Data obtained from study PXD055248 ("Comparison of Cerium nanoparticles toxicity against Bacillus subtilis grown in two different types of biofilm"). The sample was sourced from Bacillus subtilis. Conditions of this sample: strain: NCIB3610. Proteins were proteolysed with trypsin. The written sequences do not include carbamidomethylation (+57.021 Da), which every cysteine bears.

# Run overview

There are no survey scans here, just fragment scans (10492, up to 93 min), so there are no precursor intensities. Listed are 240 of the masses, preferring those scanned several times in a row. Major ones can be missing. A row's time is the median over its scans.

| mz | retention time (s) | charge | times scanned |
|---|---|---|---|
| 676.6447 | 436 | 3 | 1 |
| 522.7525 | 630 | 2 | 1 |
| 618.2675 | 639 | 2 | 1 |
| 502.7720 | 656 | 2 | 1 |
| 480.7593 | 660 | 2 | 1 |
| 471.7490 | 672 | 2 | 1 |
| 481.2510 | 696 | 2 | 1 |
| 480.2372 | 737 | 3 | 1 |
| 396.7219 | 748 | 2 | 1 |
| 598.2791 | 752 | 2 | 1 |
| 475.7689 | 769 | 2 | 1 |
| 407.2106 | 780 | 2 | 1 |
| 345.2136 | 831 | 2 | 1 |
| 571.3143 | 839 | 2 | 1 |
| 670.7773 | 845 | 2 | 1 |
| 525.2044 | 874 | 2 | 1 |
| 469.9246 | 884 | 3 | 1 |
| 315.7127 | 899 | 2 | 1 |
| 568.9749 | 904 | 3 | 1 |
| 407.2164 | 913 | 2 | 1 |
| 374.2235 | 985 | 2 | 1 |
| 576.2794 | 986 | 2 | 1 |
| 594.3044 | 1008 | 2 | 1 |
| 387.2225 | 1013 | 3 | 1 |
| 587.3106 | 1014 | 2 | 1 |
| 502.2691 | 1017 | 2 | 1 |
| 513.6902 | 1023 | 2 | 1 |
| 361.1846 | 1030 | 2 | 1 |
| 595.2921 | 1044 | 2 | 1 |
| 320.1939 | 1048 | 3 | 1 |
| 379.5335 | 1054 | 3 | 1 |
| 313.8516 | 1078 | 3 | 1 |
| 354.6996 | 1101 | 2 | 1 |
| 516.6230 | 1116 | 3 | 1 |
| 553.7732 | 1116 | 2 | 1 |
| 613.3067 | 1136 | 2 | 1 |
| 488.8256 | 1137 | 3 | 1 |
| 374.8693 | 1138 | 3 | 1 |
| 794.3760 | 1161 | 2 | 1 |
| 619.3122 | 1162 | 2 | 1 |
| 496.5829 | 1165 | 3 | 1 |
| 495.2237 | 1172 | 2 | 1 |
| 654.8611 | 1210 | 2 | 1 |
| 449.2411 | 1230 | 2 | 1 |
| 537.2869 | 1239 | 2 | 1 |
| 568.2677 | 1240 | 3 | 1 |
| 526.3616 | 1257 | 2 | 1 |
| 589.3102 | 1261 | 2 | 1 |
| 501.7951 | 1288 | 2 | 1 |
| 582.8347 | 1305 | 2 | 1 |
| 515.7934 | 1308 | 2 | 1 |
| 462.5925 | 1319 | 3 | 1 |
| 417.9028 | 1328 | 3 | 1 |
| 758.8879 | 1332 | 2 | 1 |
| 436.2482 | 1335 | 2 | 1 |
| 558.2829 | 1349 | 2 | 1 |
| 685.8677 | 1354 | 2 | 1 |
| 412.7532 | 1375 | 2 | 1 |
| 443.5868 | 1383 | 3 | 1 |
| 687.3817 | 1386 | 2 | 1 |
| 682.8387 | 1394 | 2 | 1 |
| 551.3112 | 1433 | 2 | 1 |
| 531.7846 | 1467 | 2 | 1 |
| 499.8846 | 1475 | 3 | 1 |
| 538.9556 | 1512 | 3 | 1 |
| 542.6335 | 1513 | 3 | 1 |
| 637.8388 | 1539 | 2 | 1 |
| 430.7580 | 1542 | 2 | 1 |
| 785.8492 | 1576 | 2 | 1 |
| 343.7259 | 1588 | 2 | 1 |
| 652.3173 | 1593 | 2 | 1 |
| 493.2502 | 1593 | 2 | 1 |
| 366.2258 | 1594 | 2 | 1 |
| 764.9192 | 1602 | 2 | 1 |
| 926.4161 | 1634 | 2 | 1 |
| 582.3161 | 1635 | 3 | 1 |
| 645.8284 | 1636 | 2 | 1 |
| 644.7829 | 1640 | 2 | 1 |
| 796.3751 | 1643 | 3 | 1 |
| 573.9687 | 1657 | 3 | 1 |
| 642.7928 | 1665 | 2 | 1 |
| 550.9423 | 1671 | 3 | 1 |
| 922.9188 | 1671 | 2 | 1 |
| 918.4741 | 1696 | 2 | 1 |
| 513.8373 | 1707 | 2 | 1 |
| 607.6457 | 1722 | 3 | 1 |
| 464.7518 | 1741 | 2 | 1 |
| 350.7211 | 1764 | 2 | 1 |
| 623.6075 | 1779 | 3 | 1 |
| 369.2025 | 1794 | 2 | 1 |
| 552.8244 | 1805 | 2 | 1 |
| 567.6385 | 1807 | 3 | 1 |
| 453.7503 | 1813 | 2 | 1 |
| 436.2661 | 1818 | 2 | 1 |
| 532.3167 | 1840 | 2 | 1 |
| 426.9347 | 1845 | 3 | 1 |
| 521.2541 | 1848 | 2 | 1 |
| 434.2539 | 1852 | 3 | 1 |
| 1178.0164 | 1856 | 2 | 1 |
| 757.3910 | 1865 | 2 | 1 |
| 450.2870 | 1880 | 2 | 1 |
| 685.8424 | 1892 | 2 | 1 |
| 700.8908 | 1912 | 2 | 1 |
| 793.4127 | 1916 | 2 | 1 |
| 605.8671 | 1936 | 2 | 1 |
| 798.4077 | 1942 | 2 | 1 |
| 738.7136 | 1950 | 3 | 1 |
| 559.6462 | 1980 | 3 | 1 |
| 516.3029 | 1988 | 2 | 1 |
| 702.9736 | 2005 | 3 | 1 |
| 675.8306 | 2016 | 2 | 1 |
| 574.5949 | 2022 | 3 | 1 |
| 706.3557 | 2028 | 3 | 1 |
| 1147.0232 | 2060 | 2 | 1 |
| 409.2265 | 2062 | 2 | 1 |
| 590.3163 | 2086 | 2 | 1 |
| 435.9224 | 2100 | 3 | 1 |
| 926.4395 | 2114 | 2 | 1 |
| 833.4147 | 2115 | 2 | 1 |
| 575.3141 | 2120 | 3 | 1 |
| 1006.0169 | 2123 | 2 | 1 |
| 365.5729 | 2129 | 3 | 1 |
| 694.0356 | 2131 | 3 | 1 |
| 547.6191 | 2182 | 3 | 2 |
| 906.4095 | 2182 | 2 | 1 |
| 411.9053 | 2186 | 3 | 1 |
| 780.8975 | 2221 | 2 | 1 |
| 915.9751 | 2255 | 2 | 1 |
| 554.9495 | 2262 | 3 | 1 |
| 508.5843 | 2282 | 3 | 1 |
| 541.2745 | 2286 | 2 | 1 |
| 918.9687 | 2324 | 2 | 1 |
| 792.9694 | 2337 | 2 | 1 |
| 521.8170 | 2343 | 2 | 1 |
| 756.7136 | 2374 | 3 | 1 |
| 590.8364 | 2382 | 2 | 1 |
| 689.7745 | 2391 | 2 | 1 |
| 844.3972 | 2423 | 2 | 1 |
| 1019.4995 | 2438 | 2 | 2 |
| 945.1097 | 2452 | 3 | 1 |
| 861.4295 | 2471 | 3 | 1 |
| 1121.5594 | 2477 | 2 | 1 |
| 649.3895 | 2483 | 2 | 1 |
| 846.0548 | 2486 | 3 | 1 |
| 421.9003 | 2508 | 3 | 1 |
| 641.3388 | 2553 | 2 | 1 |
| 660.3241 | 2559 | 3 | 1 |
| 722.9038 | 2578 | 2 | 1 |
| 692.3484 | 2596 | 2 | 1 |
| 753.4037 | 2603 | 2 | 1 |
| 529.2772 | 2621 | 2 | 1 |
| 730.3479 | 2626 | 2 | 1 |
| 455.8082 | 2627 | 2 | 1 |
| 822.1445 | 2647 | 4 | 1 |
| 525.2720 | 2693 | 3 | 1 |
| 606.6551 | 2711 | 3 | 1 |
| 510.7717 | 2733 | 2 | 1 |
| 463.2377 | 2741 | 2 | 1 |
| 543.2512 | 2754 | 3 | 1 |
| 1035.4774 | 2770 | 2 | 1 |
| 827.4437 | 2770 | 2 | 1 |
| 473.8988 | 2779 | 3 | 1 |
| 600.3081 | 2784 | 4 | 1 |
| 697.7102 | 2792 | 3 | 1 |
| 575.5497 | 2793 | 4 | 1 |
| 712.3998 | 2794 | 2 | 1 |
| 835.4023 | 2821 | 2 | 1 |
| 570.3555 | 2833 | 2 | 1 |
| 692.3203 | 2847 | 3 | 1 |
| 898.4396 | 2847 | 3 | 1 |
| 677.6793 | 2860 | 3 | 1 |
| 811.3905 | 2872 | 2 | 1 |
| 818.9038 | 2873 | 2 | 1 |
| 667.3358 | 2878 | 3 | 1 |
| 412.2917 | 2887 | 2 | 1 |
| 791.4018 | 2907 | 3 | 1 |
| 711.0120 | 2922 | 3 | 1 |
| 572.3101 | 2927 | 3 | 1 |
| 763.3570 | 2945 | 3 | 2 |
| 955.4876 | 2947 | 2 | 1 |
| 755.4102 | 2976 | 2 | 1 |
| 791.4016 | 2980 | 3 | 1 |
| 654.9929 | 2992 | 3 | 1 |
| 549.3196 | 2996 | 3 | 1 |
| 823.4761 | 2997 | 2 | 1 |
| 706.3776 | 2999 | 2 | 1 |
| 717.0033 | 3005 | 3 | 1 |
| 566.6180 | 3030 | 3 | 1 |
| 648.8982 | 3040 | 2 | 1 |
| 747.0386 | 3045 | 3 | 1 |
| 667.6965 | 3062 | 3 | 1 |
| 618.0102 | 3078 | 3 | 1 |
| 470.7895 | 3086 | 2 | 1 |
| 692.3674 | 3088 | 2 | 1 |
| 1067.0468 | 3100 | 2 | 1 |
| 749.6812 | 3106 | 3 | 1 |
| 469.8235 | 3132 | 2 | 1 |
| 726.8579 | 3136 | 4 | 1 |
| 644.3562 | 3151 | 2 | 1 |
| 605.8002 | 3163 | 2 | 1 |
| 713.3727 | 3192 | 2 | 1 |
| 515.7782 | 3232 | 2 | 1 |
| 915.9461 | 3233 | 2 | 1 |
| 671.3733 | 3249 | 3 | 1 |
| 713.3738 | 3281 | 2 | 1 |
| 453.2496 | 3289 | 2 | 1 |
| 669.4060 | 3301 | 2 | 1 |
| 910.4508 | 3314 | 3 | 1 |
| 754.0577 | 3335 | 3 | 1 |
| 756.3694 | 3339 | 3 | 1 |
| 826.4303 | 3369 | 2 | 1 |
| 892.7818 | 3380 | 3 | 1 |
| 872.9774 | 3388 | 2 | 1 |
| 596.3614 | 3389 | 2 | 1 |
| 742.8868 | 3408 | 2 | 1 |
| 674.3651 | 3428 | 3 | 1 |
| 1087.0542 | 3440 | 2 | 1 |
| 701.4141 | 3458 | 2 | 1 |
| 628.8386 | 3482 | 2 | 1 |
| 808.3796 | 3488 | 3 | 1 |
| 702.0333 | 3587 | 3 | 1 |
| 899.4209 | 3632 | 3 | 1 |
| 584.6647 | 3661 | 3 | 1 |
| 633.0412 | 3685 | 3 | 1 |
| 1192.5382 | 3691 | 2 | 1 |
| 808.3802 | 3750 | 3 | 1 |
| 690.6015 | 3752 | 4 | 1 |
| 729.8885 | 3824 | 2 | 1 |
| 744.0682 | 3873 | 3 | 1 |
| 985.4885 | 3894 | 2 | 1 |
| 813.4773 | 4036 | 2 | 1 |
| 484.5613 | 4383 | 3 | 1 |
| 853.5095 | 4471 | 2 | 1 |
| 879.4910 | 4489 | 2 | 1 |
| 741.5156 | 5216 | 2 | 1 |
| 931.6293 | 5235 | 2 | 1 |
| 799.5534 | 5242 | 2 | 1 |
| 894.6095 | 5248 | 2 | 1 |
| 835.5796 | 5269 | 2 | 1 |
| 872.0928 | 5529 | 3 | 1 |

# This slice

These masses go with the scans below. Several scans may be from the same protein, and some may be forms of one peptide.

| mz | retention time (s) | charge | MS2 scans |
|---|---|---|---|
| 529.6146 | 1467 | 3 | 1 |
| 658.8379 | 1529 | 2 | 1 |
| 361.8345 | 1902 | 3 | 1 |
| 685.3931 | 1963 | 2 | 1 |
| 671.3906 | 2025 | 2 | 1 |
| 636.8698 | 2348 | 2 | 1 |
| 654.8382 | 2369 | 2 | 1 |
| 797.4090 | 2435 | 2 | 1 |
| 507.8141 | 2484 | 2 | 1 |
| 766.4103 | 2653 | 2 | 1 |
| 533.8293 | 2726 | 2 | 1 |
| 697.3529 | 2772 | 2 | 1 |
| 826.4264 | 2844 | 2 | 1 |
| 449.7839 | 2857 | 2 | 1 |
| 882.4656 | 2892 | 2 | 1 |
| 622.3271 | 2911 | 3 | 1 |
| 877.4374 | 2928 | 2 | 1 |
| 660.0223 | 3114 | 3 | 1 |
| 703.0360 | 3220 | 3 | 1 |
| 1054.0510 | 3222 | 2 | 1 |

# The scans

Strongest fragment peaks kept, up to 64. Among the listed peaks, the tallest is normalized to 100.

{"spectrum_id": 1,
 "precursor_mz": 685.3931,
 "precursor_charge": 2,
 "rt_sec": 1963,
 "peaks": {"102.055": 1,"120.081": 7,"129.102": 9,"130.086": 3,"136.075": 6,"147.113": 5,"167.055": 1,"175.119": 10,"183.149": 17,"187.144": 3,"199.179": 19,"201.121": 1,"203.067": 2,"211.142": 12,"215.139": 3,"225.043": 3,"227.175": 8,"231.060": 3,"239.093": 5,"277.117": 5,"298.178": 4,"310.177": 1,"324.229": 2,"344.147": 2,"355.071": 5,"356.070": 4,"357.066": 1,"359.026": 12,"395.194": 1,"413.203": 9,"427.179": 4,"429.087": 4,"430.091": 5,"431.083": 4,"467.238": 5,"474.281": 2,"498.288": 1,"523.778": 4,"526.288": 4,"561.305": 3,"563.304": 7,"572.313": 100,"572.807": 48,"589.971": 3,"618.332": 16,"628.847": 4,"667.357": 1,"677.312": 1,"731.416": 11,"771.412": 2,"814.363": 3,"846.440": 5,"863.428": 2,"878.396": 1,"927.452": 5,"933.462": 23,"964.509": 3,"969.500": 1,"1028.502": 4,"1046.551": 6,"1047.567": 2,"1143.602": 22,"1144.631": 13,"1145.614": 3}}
Annotation:
175.119  y_1 +R
474.281  y_5
561.305  y_6 +S
618.332  y_7 +G
731.416  y_8 +L
846.440  y_9 +D
933.462  y_10 +S
467.238  y_10(2+)
1046.551  y_11 +L
523.778  y_11(2+)
1143.602  y_12 +P
572.313  y_12(2+)
628.847  y_13(2+) +L
227.175  b_2 +LL
324.229  b_3 +P
563.304  y_12-18(2+)
199.179  a_2
183.149  int(LP-28)
201.121  int(LS)
203.067  int(SD)
211.142  int(LP)
413.203  int(PLSD)
526.288  int(PLSDL)
Rank 1: LLPLSDLGSGGGKR
How sure: 0.99
Alternatives: none close

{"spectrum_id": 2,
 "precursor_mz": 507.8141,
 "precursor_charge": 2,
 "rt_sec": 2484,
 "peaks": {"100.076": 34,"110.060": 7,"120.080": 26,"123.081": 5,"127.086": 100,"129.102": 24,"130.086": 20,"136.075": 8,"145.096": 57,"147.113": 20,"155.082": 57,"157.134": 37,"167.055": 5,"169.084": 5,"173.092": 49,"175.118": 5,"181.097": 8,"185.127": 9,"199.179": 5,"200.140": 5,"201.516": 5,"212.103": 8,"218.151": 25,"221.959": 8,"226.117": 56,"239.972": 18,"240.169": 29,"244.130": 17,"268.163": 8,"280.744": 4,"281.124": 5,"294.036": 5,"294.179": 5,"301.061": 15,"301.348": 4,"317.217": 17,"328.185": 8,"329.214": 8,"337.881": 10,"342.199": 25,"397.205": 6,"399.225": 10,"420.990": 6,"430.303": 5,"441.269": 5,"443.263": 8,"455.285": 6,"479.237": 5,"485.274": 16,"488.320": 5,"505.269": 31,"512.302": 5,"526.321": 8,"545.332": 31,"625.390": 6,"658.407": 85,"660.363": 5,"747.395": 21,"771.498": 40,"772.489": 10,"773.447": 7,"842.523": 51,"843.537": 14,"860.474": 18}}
Annotation:
147.113  y_1 +K
218.151  y_2 +A
317.217  y_3 +V
430.303  y_4 +L
545.332  y_5 +D
658.407  y_6 +I
771.498  y_7 +I
842.523  y_8 +A
173.092  b_2 +AT
244.130  b_3 +A
129.102  y_1-18
130.086  y_1-17
200.140  y_2-18
155.082  b_2-18
226.117  b_3-18
145.096  a_2
157.134  int(AI-28)
185.127  int(AI)
328.185  int(DLV)
399.225  int(DLVA)
441.269  int(IDLV)
455.285  int(IIDL)
Rank 1: ATAIIDLVAK
How sure: 0.99
Alternatives: none close

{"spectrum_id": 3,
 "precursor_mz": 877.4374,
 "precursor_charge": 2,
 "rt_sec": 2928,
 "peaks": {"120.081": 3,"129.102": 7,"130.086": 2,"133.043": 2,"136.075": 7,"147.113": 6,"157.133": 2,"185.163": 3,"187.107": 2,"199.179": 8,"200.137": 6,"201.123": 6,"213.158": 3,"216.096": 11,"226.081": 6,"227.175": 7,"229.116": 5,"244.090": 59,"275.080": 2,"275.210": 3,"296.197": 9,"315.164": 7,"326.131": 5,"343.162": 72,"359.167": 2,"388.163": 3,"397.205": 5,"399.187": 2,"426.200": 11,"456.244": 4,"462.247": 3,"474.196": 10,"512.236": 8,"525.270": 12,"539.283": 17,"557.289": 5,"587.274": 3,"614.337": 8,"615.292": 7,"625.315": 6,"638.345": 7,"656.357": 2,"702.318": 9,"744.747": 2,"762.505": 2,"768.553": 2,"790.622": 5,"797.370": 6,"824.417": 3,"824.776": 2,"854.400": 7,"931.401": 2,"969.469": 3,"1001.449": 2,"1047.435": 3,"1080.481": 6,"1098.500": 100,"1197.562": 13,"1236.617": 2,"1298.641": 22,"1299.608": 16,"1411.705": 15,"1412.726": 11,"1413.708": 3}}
Annotation:
147.113  y_1 +K
397.205  y_3 +SY
512.236  y_4 +D
625.315  y_5 +I
854.400  y_7 +ND
1001.449  y_8 +F
1098.500  y_9 +P
1197.562  y_10 +V
1298.641  y_11 +T
1411.705  y_12 +I
244.090  b_2 +NE
343.162  b_3 +V
456.244  b_4 +I
557.289  b_5 +T
656.357  b_6 +V
129.102  y_1-18
130.086  y_1-17
1080.481  y_9-18
226.081  b_2-18
326.131  b_3-17
539.283  b_5-18
638.345  b_6-18
216.096  a_2
315.164  a_3
185.163  int(VI-28)
201.123  int(TV)
213.158  int(VI)
229.116  int(EV)
359.167  int(PFN)
474.196  int(PFND)
120.081  immonium F
136.075  immonium Y
Rank 1: NEVITVPFNDIDSYK
How sure: 0.99
Alternatives: none close

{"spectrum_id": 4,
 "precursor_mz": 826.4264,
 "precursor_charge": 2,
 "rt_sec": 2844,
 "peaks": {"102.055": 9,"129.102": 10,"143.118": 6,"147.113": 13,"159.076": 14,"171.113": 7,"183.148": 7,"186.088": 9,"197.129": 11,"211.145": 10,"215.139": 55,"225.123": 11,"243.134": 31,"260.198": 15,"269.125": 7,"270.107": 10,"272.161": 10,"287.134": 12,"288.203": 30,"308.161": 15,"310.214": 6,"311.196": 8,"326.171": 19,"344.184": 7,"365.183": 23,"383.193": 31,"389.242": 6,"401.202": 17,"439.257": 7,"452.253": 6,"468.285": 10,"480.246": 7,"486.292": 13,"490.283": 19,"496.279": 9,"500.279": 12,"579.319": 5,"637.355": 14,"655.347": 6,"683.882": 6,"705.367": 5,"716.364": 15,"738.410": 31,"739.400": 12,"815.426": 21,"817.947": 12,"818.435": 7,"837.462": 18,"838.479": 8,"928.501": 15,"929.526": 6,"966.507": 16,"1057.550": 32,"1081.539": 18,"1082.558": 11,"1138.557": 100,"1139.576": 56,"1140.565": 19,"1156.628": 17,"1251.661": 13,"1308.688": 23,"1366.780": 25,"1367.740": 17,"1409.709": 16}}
Annotation:
147.113  y_1 +K
260.198  y_2 +I
389.242  y_3 +E
490.283  y_4 +T
637.355  y_5 +F
738.410  y_6 +T
837.462  y_7 +V
966.507  y_8 +E
1081.539  y_9 +D
1138.557  y_10 +G
1251.661  y_11 +L
1308.688  y_12 +G
1409.709  y_13 +T
705.367  y_13(2+)
243.134  b_2 +EL
344.184  b_3 +T
401.202  b_4 +G
129.102  y_1-18
225.123  b_2-18
326.171  b_3-18
383.193  b_4-18
496.279  b_5-18
102.055  a_1
215.139  a_2
143.118  int(GL-28)
159.076  int(TG)
171.113  int(GL)
272.161  int(LTG)
Rank 1: ELTGLGDEVTFTEIK
How sure: 0.99
Alternatives: none close

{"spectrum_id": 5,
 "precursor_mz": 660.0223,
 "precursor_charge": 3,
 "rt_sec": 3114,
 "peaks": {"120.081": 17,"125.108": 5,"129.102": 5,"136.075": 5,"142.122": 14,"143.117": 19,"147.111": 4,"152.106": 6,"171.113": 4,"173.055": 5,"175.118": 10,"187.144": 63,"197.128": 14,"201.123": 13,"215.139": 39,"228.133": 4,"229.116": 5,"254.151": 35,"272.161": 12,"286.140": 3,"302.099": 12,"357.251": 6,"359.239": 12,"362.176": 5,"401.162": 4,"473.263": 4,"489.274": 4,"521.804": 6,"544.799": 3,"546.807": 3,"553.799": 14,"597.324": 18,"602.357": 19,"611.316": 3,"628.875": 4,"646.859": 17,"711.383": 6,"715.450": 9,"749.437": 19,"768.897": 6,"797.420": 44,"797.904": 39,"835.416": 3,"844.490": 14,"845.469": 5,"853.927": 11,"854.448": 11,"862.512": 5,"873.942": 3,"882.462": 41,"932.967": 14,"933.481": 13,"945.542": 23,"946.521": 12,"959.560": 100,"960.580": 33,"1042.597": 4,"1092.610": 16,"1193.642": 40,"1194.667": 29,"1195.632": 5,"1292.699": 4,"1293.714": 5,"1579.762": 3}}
Annotation:
175.118  y_1 +R
359.239  y_3 +LA
602.357  y_5 +KD
715.450  y_6 +I
844.490  y_7 +E
945.542  y_8 +T
473.263  y_8(2+)
1092.610  y_9 +F
546.807  y_9(2+)
1193.642  y_10 +T
597.324  y_10(2+)
1292.699  y_11 +V
646.859  y_11(2+)
711.383  y_12(2+) +E
768.897  y_13(2+) +D
797.420  y_14(2+) +G
882.462  y_16(2+) +GL
215.139  b_2 +LT
272.161  b_3 +G
873.942  y_16-17(2+)
197.128  b_2-18
254.151  b_3-18
187.144  a_2
143.117  int(GL-28)
171.113  int(GL)
173.055  int(GD)
201.123  int(VT)
228.133  int(GLG)
229.116  int(EV)
286.140  int(LGD)
302.099  int(GDE)
120.081  immonium F
1293.714  y_11 13C
Rank 1: LTGLGDEVTFTEIKDLAR
How sure: 0.99
Alternatives: none close

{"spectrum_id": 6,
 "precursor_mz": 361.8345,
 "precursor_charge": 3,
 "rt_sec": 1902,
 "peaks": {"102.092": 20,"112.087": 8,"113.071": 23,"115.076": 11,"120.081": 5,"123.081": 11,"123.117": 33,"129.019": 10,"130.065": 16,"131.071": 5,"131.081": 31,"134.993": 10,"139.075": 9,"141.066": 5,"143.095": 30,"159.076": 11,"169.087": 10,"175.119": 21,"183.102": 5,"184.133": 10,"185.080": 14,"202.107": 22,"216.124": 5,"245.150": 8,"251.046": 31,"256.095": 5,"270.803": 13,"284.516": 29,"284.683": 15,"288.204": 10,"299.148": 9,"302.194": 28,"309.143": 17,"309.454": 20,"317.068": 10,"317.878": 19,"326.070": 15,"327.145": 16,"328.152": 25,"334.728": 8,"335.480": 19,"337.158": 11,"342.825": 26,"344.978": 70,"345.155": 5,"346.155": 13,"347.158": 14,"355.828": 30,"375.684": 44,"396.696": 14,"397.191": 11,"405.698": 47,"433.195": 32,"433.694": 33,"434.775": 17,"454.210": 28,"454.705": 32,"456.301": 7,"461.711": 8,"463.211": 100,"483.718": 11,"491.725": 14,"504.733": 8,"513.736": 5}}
Annotation:
175.119  y_1 +R
463.211  y_7(2+)
159.076  b_2 +SA
309.143  y_5-17(2+)
454.210  y_7-18(2+)
454.705  y_7-17(2+)
141.066  b_2-18
131.081  a_2
355.828  precursor-18(3+)
112.087  immonium R-17
Rank 1: SAYQAMQER
How sure: 0.55
Alternatives: none close

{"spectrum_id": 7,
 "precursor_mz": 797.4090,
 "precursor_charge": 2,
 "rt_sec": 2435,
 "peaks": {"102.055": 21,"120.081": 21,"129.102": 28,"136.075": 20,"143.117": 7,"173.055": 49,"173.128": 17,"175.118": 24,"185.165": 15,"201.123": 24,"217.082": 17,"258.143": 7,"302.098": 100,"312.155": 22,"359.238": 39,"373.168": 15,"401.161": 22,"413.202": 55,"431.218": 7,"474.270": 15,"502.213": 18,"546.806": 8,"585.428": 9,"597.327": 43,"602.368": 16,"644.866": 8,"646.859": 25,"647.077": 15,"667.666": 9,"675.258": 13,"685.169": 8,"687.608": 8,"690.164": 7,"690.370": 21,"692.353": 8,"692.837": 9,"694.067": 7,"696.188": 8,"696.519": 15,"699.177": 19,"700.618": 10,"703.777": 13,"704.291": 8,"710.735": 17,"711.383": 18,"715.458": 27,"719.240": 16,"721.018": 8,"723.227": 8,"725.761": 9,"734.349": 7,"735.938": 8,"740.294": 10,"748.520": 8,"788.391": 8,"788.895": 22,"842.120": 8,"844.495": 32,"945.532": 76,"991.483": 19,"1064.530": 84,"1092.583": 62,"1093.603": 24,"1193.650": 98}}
Against scan 5, this peptide measures about 384.24 Da lighter. Recurring here: that scan's y_6, y_7, y_8, y_9(2+), y_10, y_10(2+), y_11(2+) and y_12(2+).
Annotation:
175.118  y_1 +R
359.238  y_3 +LA
474.270  y_4 +D
602.368  y_5 +K
715.458  y_6 +I
844.495  y_7 +E
945.532  y_8 +T
546.806  y_9(2+) +F
1193.650  y_10 +T
597.327  y_10(2+)
646.859  y_11(2+) +V
711.383  y_12(2+) +E
173.055  b_2 +GD
302.098  b_3 +E
401.161  b_4 +V
502.213  b_5 +T
373.168  a_4
788.391  precursor-18(2+)
788.895  precursor-17(2+)
173.128  int(VT-28)
201.123  int(VT)
102.055  immonium E
120.081  immonium F
Rank 1: GDEVTFTEIKDLAR
How sure: 0.99
Alternatives: none close

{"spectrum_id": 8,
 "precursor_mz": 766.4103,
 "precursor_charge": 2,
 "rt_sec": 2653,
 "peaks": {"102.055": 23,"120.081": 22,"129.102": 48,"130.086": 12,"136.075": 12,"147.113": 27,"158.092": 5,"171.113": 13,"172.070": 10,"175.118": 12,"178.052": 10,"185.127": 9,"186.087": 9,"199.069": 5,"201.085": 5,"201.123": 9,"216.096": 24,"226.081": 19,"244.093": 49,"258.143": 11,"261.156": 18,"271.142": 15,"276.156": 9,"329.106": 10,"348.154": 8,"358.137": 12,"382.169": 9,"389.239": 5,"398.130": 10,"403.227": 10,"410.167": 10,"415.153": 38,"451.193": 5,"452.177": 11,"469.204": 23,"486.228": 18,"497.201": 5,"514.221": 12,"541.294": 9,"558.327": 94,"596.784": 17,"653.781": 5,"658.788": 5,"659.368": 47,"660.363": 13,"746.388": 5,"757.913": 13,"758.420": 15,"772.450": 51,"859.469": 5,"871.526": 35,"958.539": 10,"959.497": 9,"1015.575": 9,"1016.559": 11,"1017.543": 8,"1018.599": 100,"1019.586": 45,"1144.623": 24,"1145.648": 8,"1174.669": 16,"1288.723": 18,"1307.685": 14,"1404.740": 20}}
Annotation:
147.113  y_1 +K
261.156  y_2 +N
558.327  y_5 +PSL
659.368  y_6 +T
772.450  y_7 +L
871.526  y_8 +V
1018.599  y_9 +F
1174.669  y_11 +GV
1288.723  y_12 +N
244.093  b_2 +NE
358.137  b_3 +N
415.153  b_4 +G
514.221  b_5 +V
129.102  y_1-18
130.086  y_1-17
541.294  y_5-17
226.081  b_2-18
398.130  b_4-17
497.201  b_5-17
216.096  a_2
486.228  a_5
172.070  int(NG)
201.123  int(SL)
271.142  int(NGV)
102.055  immonium E
120.081  immonium F
Rank 1: NENGVFVLTPSLNK
How sure: 0.99
Alternatives: none close

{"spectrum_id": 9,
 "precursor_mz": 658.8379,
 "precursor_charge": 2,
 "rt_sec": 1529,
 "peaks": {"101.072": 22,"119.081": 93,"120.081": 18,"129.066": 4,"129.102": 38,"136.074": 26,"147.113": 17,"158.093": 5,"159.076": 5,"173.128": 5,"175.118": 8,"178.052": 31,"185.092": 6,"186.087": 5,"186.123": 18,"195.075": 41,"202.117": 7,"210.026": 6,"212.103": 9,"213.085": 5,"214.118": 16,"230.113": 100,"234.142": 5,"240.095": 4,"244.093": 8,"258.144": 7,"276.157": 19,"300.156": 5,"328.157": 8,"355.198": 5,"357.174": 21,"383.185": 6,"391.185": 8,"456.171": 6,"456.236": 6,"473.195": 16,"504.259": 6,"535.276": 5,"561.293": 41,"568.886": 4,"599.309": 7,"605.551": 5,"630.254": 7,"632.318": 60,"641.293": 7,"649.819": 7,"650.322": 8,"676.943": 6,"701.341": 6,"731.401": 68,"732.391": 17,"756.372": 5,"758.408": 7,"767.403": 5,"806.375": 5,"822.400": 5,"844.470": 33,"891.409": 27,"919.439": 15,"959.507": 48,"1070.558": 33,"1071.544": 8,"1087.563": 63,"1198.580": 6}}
Annotation:
147.113  y_1 +K
276.157  y_2 +E
391.185  y_3 +D
504.259  y_4 +L
561.293  y_5 +G
632.318  y_6 +A
731.401  y_7 +V
844.470  y_8 +I
959.507  y_9 +D
1087.563  y_10 +Q
230.113  b_2 +TQ
473.195  b_4 +QD
129.102  y_1-18
258.144  y_2-18
535.276  y_10-18(2+)
1198.580  y_11-17
599.309  y_11-18(2+)
212.103  b_2-18
213.085  b_2-17
456.171  b_4-17
202.117  a_2
650.322  precursor-17(2+)
129.066  int(AG)
244.093  int(QD)
357.174  int(QDI)
101.072  immonium Q
Rank 1: TQQDIVAGLDEK
How sure: 0.99
Alternatives: none close

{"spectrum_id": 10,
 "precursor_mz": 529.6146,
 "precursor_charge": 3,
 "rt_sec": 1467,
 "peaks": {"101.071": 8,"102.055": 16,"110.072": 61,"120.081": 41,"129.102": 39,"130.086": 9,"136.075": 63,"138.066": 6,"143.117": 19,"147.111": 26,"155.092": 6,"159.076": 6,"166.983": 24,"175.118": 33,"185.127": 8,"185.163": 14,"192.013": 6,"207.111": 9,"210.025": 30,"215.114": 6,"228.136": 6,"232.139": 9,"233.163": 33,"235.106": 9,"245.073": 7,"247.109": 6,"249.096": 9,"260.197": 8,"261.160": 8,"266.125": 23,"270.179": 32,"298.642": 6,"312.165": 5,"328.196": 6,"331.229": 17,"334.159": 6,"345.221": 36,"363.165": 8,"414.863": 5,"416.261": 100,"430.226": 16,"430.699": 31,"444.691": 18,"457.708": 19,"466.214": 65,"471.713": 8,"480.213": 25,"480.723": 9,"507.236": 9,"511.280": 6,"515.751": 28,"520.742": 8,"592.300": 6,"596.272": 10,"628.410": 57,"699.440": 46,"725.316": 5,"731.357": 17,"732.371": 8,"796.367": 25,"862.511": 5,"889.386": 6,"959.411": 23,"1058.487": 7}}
Annotation:
175.118  y_1 +R
232.139  y_2 +G
345.221  y_3 +I
416.261  y_4 +A
628.410  y_6 +VI
699.440  y_7 +A
862.511  y_8 +Y
266.125  b_2 +HQ
596.272  b_5 +SKD
298.642  b_5(2+)
725.316  b_6 +E
363.165  b_6(2+)
444.691  b_7(2+) +Y
959.411  b_8 +A
480.213  b_8(2+)
1058.487  b_9 +V
215.114  y_2-17
328.196  y_3-17
249.096  b_2-17
520.742  b_9-18(2+)
185.127  int(IA)
207.111  int(YA-28)
235.106  int(YA)
101.071  immonium Q
102.055  immonium E
110.072  immonium H
136.075  immonium Y
Rank 1: HQSKDEYAVIAIGR
How sure: 0.99
Alternatives: none close

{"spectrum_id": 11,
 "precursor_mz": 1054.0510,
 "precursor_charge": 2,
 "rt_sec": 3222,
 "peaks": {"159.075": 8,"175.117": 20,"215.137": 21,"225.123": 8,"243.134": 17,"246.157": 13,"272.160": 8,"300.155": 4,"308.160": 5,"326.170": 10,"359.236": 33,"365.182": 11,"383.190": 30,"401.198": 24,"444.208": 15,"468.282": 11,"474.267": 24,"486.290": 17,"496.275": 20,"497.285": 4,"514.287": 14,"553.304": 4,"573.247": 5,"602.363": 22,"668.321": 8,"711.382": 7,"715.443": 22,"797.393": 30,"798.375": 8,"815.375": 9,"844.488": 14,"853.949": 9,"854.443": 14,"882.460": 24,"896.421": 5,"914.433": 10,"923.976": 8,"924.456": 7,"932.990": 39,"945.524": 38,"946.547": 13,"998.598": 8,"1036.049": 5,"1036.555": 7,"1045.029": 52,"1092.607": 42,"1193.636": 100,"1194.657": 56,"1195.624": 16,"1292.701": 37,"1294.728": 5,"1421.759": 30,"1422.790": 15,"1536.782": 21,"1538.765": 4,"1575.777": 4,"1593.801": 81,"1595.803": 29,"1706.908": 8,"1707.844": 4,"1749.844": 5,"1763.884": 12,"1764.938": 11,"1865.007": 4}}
Against scan 5, this peptide measures about 129.04 Da heavier. The peaks in common include scan 5's y_6, y_7, y_8, y_9, y_10, y_11, y_12(2+) and y_16(2+). Moved by the same mass: scan 5's b_3 to 401.198 (b_4 here).
Annotation:
175.117  y_1 +R
246.157  y_2 +A
359.236  y_3 +L
474.267  y_4 +D
602.363  y_5 +K
715.443  y_6 +I
844.488  y_7 +E
945.524  y_8 +T
1092.607  y_9 +F
1193.636  y_10 +T
1292.701  y_11 +V
1421.759  y_12 +E
711.382  y_12(2+)
1536.782  y_13 +D
1593.801  y_14 +G
1706.908  y_15 +L
853.949  y_15(2+)
1763.884  y_16 +G
882.460  y_16(2+)
932.990  y_17(2+) +T
243.134  b_2 +EL
401.198  b_4 +TG
514.287  b_5 +L
815.375  b_8 +GDE
914.433  b_9 +V
1575.777  y_14-18
923.976  y_17-18(2+)
924.456  y_17-17(2+)
225.123  b_2-18
326.170  b_3-18
383.190  b_4-18
496.275  b_5-18
553.304  b_6-18
668.321  b_7-18
896.421  b_9-18
215.137  a_2
486.290  a_5
1045.029  precursor-18(2+)
159.075  int(TG)
272.160  int(LTG)
300.155  int(DLA)
Rank 1: ELTGLGDEVTFTEIKDLAR
How sure: 0.99
Alternatives: none close

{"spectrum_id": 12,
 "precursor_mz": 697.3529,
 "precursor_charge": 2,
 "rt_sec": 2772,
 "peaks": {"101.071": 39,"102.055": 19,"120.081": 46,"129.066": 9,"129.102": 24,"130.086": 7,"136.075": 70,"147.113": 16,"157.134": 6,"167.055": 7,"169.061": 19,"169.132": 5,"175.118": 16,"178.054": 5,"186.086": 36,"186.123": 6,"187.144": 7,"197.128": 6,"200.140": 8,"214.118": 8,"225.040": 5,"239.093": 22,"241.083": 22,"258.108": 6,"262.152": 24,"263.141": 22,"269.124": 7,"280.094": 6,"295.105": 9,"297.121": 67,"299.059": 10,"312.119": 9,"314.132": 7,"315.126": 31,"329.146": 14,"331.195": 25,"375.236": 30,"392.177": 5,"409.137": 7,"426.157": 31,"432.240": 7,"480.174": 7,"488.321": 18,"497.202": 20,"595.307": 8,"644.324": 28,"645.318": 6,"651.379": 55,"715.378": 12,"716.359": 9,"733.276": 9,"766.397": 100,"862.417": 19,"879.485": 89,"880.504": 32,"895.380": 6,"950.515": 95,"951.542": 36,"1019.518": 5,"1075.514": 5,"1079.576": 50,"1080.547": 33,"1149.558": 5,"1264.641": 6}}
Annotation:
175.118  y_1 +R
262.152  y_2 +S
375.236  y_3 +L
488.321  y_4 +L
651.379  y_5 +Y
766.397  y_6 +D
879.485  y_7 +L
950.515  y_8 +A
1079.576  y_9 +E
1264.641  y_11 +GQ
315.126  b_3 +EGQ
595.307  y_10-18(2+)
169.061  b_2-18
297.121  b_3-18
426.157  b_4-18
497.202  b_5-18
102.055  a_1
186.086  int(GQ)
258.108  int(QE)
329.146  int(QEA)
392.177  int(LDY)
101.071  immonium Q
136.075  immonium Y
Rank 1: EGQEALDYLLSR
How sure: 0.99
Alternatives: none close

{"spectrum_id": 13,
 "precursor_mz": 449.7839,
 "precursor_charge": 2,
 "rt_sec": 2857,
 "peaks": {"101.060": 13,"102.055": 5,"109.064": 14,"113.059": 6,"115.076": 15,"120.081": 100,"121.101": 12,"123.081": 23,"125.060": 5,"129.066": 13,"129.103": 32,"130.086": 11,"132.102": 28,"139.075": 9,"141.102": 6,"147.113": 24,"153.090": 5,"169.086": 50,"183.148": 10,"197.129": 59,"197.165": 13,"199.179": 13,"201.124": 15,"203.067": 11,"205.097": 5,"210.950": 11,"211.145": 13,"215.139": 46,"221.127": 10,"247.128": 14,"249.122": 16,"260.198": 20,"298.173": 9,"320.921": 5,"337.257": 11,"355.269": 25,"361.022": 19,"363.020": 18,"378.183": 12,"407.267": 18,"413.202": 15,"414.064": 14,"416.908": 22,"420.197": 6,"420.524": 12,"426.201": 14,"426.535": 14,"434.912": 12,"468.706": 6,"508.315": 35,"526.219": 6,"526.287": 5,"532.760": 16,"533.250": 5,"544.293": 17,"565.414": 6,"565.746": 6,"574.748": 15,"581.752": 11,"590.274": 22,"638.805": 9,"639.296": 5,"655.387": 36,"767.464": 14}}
Annotation:
132.102  y_1 +L
247.128  y_2 +D
544.293  y_5 +PLS
355.269  b_3 +KLL
565.414  b_5 +PL
767.464  b_7 +SD
526.287  y_5-18
337.257  b_3-18
Rank 1: KLLPLSDL
How sure: 0.50
Alternatives: none close

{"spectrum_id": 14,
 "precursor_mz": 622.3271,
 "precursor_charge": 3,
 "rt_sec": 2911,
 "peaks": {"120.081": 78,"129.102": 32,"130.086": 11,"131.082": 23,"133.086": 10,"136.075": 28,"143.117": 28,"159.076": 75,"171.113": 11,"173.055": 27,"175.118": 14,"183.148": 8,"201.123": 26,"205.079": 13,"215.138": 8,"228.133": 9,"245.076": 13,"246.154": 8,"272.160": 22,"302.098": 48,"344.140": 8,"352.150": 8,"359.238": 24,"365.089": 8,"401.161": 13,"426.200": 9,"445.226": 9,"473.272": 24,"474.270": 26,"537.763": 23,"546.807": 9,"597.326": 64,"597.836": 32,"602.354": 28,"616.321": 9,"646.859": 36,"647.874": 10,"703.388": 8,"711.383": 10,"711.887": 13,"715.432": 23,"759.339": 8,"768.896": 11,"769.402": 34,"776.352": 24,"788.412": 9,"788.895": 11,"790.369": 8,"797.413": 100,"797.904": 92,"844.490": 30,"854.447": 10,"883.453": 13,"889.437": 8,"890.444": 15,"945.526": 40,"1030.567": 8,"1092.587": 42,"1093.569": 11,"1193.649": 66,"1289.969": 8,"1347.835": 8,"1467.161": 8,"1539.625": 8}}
Compared with scan 5, this peptide measures about 113.09 Da lighter. The peaks in common include scan 5's y_9, y_9(2+), y_10, y_10(2+), y_11(2+), y_12(2+), y_13(2+) and y_14(2+). Shifted by that mass: that scan's b_3 to 159.076 (b_2 here).
Annotation:
175.118  y_1 +R
246.154  y_2 +A
359.238  y_3 +L
474.270  y_4 +D
602.354  y_5 +K
844.490  y_7 +EI
945.526  y_8 +T
473.272  y_8(2+)
1092.587  y_9 +F
546.807  y_9(2+)
1193.649  y_10 +T
597.326  y_10(2+)
646.859  y_11(2+) +V
711.383  y_12(2+) +E
768.896  y_13(2+) +D
797.413  y_14(2+) +G
159.076  b_2 +TG
272.160  b_3 +L
788.412  y_14-18(2+)
788.895  y_14-17(2+)
426.200  b_5-18
131.082  a_2
616.321  precursor-18(3+)
143.117  int(GL-28)
171.113  int(GL)
173.055  int(GD)
201.123  int(VT)
228.133  int(GLG)
245.076  int(DE)
302.098  int(GDE)
120.081  immonium F
711.887  y_12(2+) 13C
Rank 1: TGLGDEVTFTEIKDLAR
How sure: 0.99
Alternatives: none close

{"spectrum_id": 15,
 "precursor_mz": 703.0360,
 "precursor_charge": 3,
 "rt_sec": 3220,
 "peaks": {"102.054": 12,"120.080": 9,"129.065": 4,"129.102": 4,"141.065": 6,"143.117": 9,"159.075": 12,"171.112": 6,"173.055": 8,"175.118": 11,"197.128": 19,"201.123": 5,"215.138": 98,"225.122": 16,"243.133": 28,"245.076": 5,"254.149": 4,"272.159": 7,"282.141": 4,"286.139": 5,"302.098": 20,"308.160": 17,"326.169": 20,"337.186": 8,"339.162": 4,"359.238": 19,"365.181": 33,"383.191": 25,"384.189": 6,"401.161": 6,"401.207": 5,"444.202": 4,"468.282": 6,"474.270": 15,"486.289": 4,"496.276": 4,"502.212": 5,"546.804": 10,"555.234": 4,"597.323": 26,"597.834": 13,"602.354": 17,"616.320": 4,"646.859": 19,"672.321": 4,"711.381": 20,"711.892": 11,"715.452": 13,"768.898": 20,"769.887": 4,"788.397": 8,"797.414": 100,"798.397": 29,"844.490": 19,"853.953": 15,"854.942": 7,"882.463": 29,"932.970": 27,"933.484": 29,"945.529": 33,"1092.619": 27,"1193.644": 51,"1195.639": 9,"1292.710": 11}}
Same neutral mass as scan 11, in a different charge state and at about the same time. The peaks in common include that scan's y_8, y_9, y_10, y_11, y_12(2+), y_15(2+), y_16(2+) and y_17(2+).
Annotation:
175.118  y_1 +R
359.238  y_3 +LA
474.270  y_4 +D
602.354  y_5 +K
715.452  y_6 +I
844.490  y_7 +E
945.529  y_8 +T
1092.619  y_9 +F
546.804  y_9(2+)
1193.644  y_10 +T
597.323  y_10(2+)
1292.710  y_11 +V
646.859  y_11(2+)
711.381  y_12(2+) +E
768.898  y_13(2+) +D
797.414  y_14(2+) +G
853.953  y_15(2+) +L
882.463  y_16(2+) +G
932.970  y_17(2+) +T
243.133  b_2 +EL
401.207  b_4 +TG
788.397  y_14-18(2+)
225.122  b_2-18
326.169  b_3-18
383.191  b_4-18
496.276  b_5-18
102.054  a_1
215.138  a_2
141.065  int(TG-18)
143.117  int(GL-28)
159.075  int(TG)
171.112  int(GL)
173.055  int(GD)
201.123  int(VT)
245.076  int(DE)
254.149  int(LTG-18)
272.159  int(LTG)
286.139  int(LGD)
302.098  int(GDE)
120.080  immonium F
Rank 1: ELTGLGDEVTFTEIKDLAR
How sure: 0.99
Alternatives: none close

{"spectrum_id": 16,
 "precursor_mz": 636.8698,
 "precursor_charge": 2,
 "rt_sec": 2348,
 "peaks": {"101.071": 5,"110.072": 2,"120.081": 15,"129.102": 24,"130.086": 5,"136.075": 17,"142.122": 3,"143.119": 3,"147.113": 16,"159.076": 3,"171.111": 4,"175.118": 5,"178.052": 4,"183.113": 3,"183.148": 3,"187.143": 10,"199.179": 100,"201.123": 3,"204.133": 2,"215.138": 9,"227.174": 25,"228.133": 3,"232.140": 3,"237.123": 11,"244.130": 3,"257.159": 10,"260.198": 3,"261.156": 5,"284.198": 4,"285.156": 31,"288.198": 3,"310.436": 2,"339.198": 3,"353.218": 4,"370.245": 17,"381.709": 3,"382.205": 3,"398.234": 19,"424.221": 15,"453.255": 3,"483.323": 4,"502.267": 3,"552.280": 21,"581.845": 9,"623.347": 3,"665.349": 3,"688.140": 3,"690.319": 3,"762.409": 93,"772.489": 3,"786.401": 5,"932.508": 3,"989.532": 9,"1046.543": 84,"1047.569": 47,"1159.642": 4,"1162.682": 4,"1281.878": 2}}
Annotation:
147.113  y_1 +K
204.133  y_2 +G
261.156  y_3 +G
424.221  y_4 +Y
552.280  y_6 +GA
665.349  y_7 +I
762.409  y_8 +P
381.709  y_8(2+)
932.508  y_10 +GL
989.532  y_11 +G
1046.543  y_12 +G
1159.642  y_13 +I
227.174  b_2 +II
284.198  b_3 +G
398.234  b_5 +GG
129.102  y_1-18
130.086  y_1-17
244.130  y_3-17
199.179  a_2
370.245  a_5
143.119  int(IG-28)
171.111  int(IG)
228.133  int(IGG)
285.156  int(IGGG)
339.198  int(PIGA)
502.267  int(PIGAY)
136.075  immonium Y
Rank 1: IIGGGLPIGAYGGK
How sure: 0.99
Alternatives: none close

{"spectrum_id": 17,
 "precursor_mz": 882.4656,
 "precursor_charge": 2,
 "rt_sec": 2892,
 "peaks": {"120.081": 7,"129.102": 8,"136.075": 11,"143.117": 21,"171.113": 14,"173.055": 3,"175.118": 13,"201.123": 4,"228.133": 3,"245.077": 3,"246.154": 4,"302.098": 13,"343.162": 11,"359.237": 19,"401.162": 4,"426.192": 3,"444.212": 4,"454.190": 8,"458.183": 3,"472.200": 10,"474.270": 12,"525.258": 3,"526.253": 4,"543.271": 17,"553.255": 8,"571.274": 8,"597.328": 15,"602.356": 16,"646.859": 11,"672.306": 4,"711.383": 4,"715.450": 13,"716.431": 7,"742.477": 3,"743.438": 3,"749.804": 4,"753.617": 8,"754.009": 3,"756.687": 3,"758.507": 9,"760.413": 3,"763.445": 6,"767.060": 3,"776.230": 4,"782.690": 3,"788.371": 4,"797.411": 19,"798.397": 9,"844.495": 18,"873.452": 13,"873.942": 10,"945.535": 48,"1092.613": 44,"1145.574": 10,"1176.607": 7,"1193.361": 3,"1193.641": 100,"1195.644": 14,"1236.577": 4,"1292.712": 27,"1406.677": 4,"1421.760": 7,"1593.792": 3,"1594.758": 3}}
Compared with scan 14, the neutral mass is about 101.04 Da lighter. The peaks in common include scan 14's y_5, y_7, y_8, y_10, y_10(2+), y_11(2+), y_12(2+) and y_14(2+). Shifted by that mass: scan 14's b_3 to 171.113 (b_2 here).
Annotation:
175.118  y_1 +R
246.154  y_2 +A
359.237  y_3 +L
474.270  y_4 +D
602.356  y_5 +K
715.450  y_6 +I
844.495  y_7 +E
945.535  y_8 +T
1092.613  y_9 +F
1193.641  y_10 +T
597.328  y_10(2+)
1292.712  y_11 +V
646.859  y_11(2+)
1421.760  y_12 +E
711.383  y_12(2+)
1593.792  y_14 +GD
797.411  y_14(2+)
171.113  b_2 +GL
228.133  b_3 +G
343.162  b_4 +D
472.200  b_5 +E
571.274  b_6 +V
1176.607  y_10-17
454.190  b_5-18
553.255  b_6-18
143.117  a_2
873.452  precursor-18(2+)
873.942  precursor-17(2+)
173.055  int(GD)
201.123  int(VT)
245.077  int(DE)
302.098  int(GDE)
120.081  immonium F
Rank 1: GLGDEVTFTEIKDLAR
How sure: 0.99
Alternatives: none close

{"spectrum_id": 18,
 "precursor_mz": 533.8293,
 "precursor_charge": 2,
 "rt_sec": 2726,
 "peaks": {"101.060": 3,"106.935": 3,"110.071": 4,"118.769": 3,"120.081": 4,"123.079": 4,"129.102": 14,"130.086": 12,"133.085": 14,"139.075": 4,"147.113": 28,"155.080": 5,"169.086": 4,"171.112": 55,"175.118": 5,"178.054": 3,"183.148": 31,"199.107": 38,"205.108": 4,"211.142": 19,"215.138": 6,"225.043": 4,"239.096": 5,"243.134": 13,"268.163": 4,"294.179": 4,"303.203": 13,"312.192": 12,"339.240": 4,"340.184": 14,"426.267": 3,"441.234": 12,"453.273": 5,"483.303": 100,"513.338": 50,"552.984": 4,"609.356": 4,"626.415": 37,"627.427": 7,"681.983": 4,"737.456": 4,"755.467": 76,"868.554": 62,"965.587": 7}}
Annotation:
147.113  y_1 +K
303.203  y_3 +GV
513.338  y_5 +PL
626.415  y_6 +L
755.467  y_7 +E
868.554  y_8 +L
965.587  y_9 +P
483.303  y_9(2+)
199.107  b_2 +TP
312.192  b_3 +L
441.234  b_4 +E
129.102  y_1-18
130.086  y_1-17
737.456  y_7-18
426.267  y_8-17(2+)
294.179  b_3-18
171.112  a_2
183.148  int(PL-28)
211.142  int(PL)
215.138  int(LE-28)
243.134  int(LE)
268.163  int(PLG)
340.184  int(PLE)
453.273  int(PLEL)
Rank 1: TPLELPLGVK
How sure: 0.99
Alternatives: none close

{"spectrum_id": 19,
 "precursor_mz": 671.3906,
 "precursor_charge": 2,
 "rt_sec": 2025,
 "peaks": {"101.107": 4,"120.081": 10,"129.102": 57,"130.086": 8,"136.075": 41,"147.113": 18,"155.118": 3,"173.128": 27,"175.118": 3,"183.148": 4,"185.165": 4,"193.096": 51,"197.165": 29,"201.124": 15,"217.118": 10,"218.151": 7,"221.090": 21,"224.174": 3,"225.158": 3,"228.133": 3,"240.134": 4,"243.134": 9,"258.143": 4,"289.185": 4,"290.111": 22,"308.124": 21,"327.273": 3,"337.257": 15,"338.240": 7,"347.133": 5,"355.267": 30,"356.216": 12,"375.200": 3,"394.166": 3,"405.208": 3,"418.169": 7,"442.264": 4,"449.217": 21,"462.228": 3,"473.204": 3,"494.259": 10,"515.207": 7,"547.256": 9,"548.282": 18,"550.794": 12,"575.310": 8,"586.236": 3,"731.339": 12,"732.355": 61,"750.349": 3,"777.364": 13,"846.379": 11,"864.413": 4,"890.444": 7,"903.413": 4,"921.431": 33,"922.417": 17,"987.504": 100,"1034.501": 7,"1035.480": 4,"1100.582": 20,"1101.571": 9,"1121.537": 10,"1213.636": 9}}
Annotation:
147.113  y_1 +K
405.208  y_5
462.228  y_6 +G
575.310  y_7 +L
777.364  y_9 +SD
890.444  y_10 +L
987.504  y_11 +P
494.259  y_11(2+)
1100.582  y_12 +L
550.794  y_12(2+)
355.267  b_3 +KLL
129.102  y_1-18
130.086  y_1-17
224.174  b_2-18
225.158  b_2-17
337.257  b_3-18
338.240  b_3-17
101.107  a_1
327.273  a_3
240.134  int(LGS-18)
258.143  int(LGS)
Rank 1: KLLPLSDLGSGGGK
How sure: 0.99
Alternatives: none close

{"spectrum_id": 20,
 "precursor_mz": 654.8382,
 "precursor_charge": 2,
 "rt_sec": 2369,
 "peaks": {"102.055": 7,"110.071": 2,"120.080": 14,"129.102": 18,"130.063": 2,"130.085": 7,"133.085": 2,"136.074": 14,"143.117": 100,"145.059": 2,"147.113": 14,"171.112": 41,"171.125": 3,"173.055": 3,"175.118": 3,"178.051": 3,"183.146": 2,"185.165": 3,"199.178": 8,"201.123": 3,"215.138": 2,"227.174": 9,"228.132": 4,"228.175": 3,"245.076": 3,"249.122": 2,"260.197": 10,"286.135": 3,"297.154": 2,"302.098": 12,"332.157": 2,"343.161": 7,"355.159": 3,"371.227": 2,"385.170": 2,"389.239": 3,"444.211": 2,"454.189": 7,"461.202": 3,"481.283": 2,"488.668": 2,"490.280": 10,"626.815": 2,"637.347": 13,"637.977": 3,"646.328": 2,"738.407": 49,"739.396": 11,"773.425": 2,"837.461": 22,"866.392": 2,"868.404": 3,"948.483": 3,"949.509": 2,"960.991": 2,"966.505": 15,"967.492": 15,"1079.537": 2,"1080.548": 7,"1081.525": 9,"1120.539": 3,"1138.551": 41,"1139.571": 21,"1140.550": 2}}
Against scan 4, this peptide measures about 343.18 Da lighter. Recurring here: scan 4's y_3, y_4, y_5, y_6, y_7, y_8, y_9 and y_10.
Annotation:
147.113  y_1 +K
260.197  y_2 +I
389.239  y_3 +E
490.280  y_4 +T
637.347  y_5 +F
738.407  y_6 +T
837.461  y_7 +V
966.505  y_8 +E
1081.525  y_9 +D
1138.551  y_10 +G
171.112  b_2 +GL
228.132  b_3 +G
343.161  b_4 +D
129.102  y_1-18
130.085  y_1-17
371.227  y_3-18
948.483  y_8-18
1120.539  y_10-18
454.189  b_5-18
143.117  a_2
646.328  precursor-17(2+)
145.059  int(GD-28)
173.055  int(GD)
201.123  int(VT)
245.076  int(DE)
249.122  int(TF)
286.135  int(LGD)
302.098  int(GDE)
102.055  immonium E
120.080  immonium F
Rank 1: GLGDEVTFTEIK
How sure: 0.99
Alternatives: none close

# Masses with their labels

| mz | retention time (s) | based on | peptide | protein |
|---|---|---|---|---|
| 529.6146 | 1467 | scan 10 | HQSKDEYAVIAIGR | atpG |
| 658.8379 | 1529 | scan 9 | TQQDIVAGLDEK | ydcC |
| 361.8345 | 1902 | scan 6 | SAYQAMQER (uncertain) | atpG, if the peptide is right |
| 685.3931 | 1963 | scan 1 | LLPLSDLGSGGGKR | atpG |
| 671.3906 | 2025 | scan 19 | KLLPLSDLGSGGGK | atpG |
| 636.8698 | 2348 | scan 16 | IIGGGLPIGAYGGK | gsaB |
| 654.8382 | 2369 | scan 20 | GLGDEVTFTEIK | atpG |
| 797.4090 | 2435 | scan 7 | GDEVTFTEIKDLAR | atpG |
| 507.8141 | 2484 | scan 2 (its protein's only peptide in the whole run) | ATAIIDLVAK | spoIIIAH (rests on one peptide) |
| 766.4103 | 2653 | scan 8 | NENGVFVLTPSLNK | ydcC |
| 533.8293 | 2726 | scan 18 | TPLELPLGVK | ydcC |
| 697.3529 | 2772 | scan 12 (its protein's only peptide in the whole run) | EGQEALDYLLSR | dnaG (rests on one peptide) |
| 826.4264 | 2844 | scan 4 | ELTGLGDEVTFTEIK | atpG |
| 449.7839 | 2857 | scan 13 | KLLPLSDL (only a guess) | atpG, if the peptide is right |
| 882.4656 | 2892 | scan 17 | GLGDEVTFTEIKDLAR | atpG |
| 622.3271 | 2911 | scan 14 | TGLGDEVTFTEIKDLAR | atpG |
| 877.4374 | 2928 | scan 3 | NEVITVPFNDIDSYK | gsaB |
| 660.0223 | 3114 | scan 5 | LTGLGDEVTFTEIKDLAR | atpG |
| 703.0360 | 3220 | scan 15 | ELTGLGDEVTFTEIKDLAR | atpG |
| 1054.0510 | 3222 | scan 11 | ELTGLGDEVTFTEIKDLAR | atpG |

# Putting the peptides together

- Scans 1, 4, 5, 7, 10, 11, 14, 15, 17, 19 and 20: 10 peptides of ATP synthase gamma chain (atpG, P37810). These scans cover residues 107-120, 136-154 and 187-201 of its 287 residues. Scans 6 and 13 may belong here too.
- Scans 3 and 16: 2 peptides of Glutamate-1-semialdehyde 2,1-aminomutase 2 (gsaB, P71084). These scans cover residues 176-190 and 268-281 of its 429 residues.
- Scans 8, 9 and 18: 3 peptides of Sporulation protein YdcC (ydcC, P96619). These scans cover residues 28-39, 93-106 and 233-242 of its 338 residues.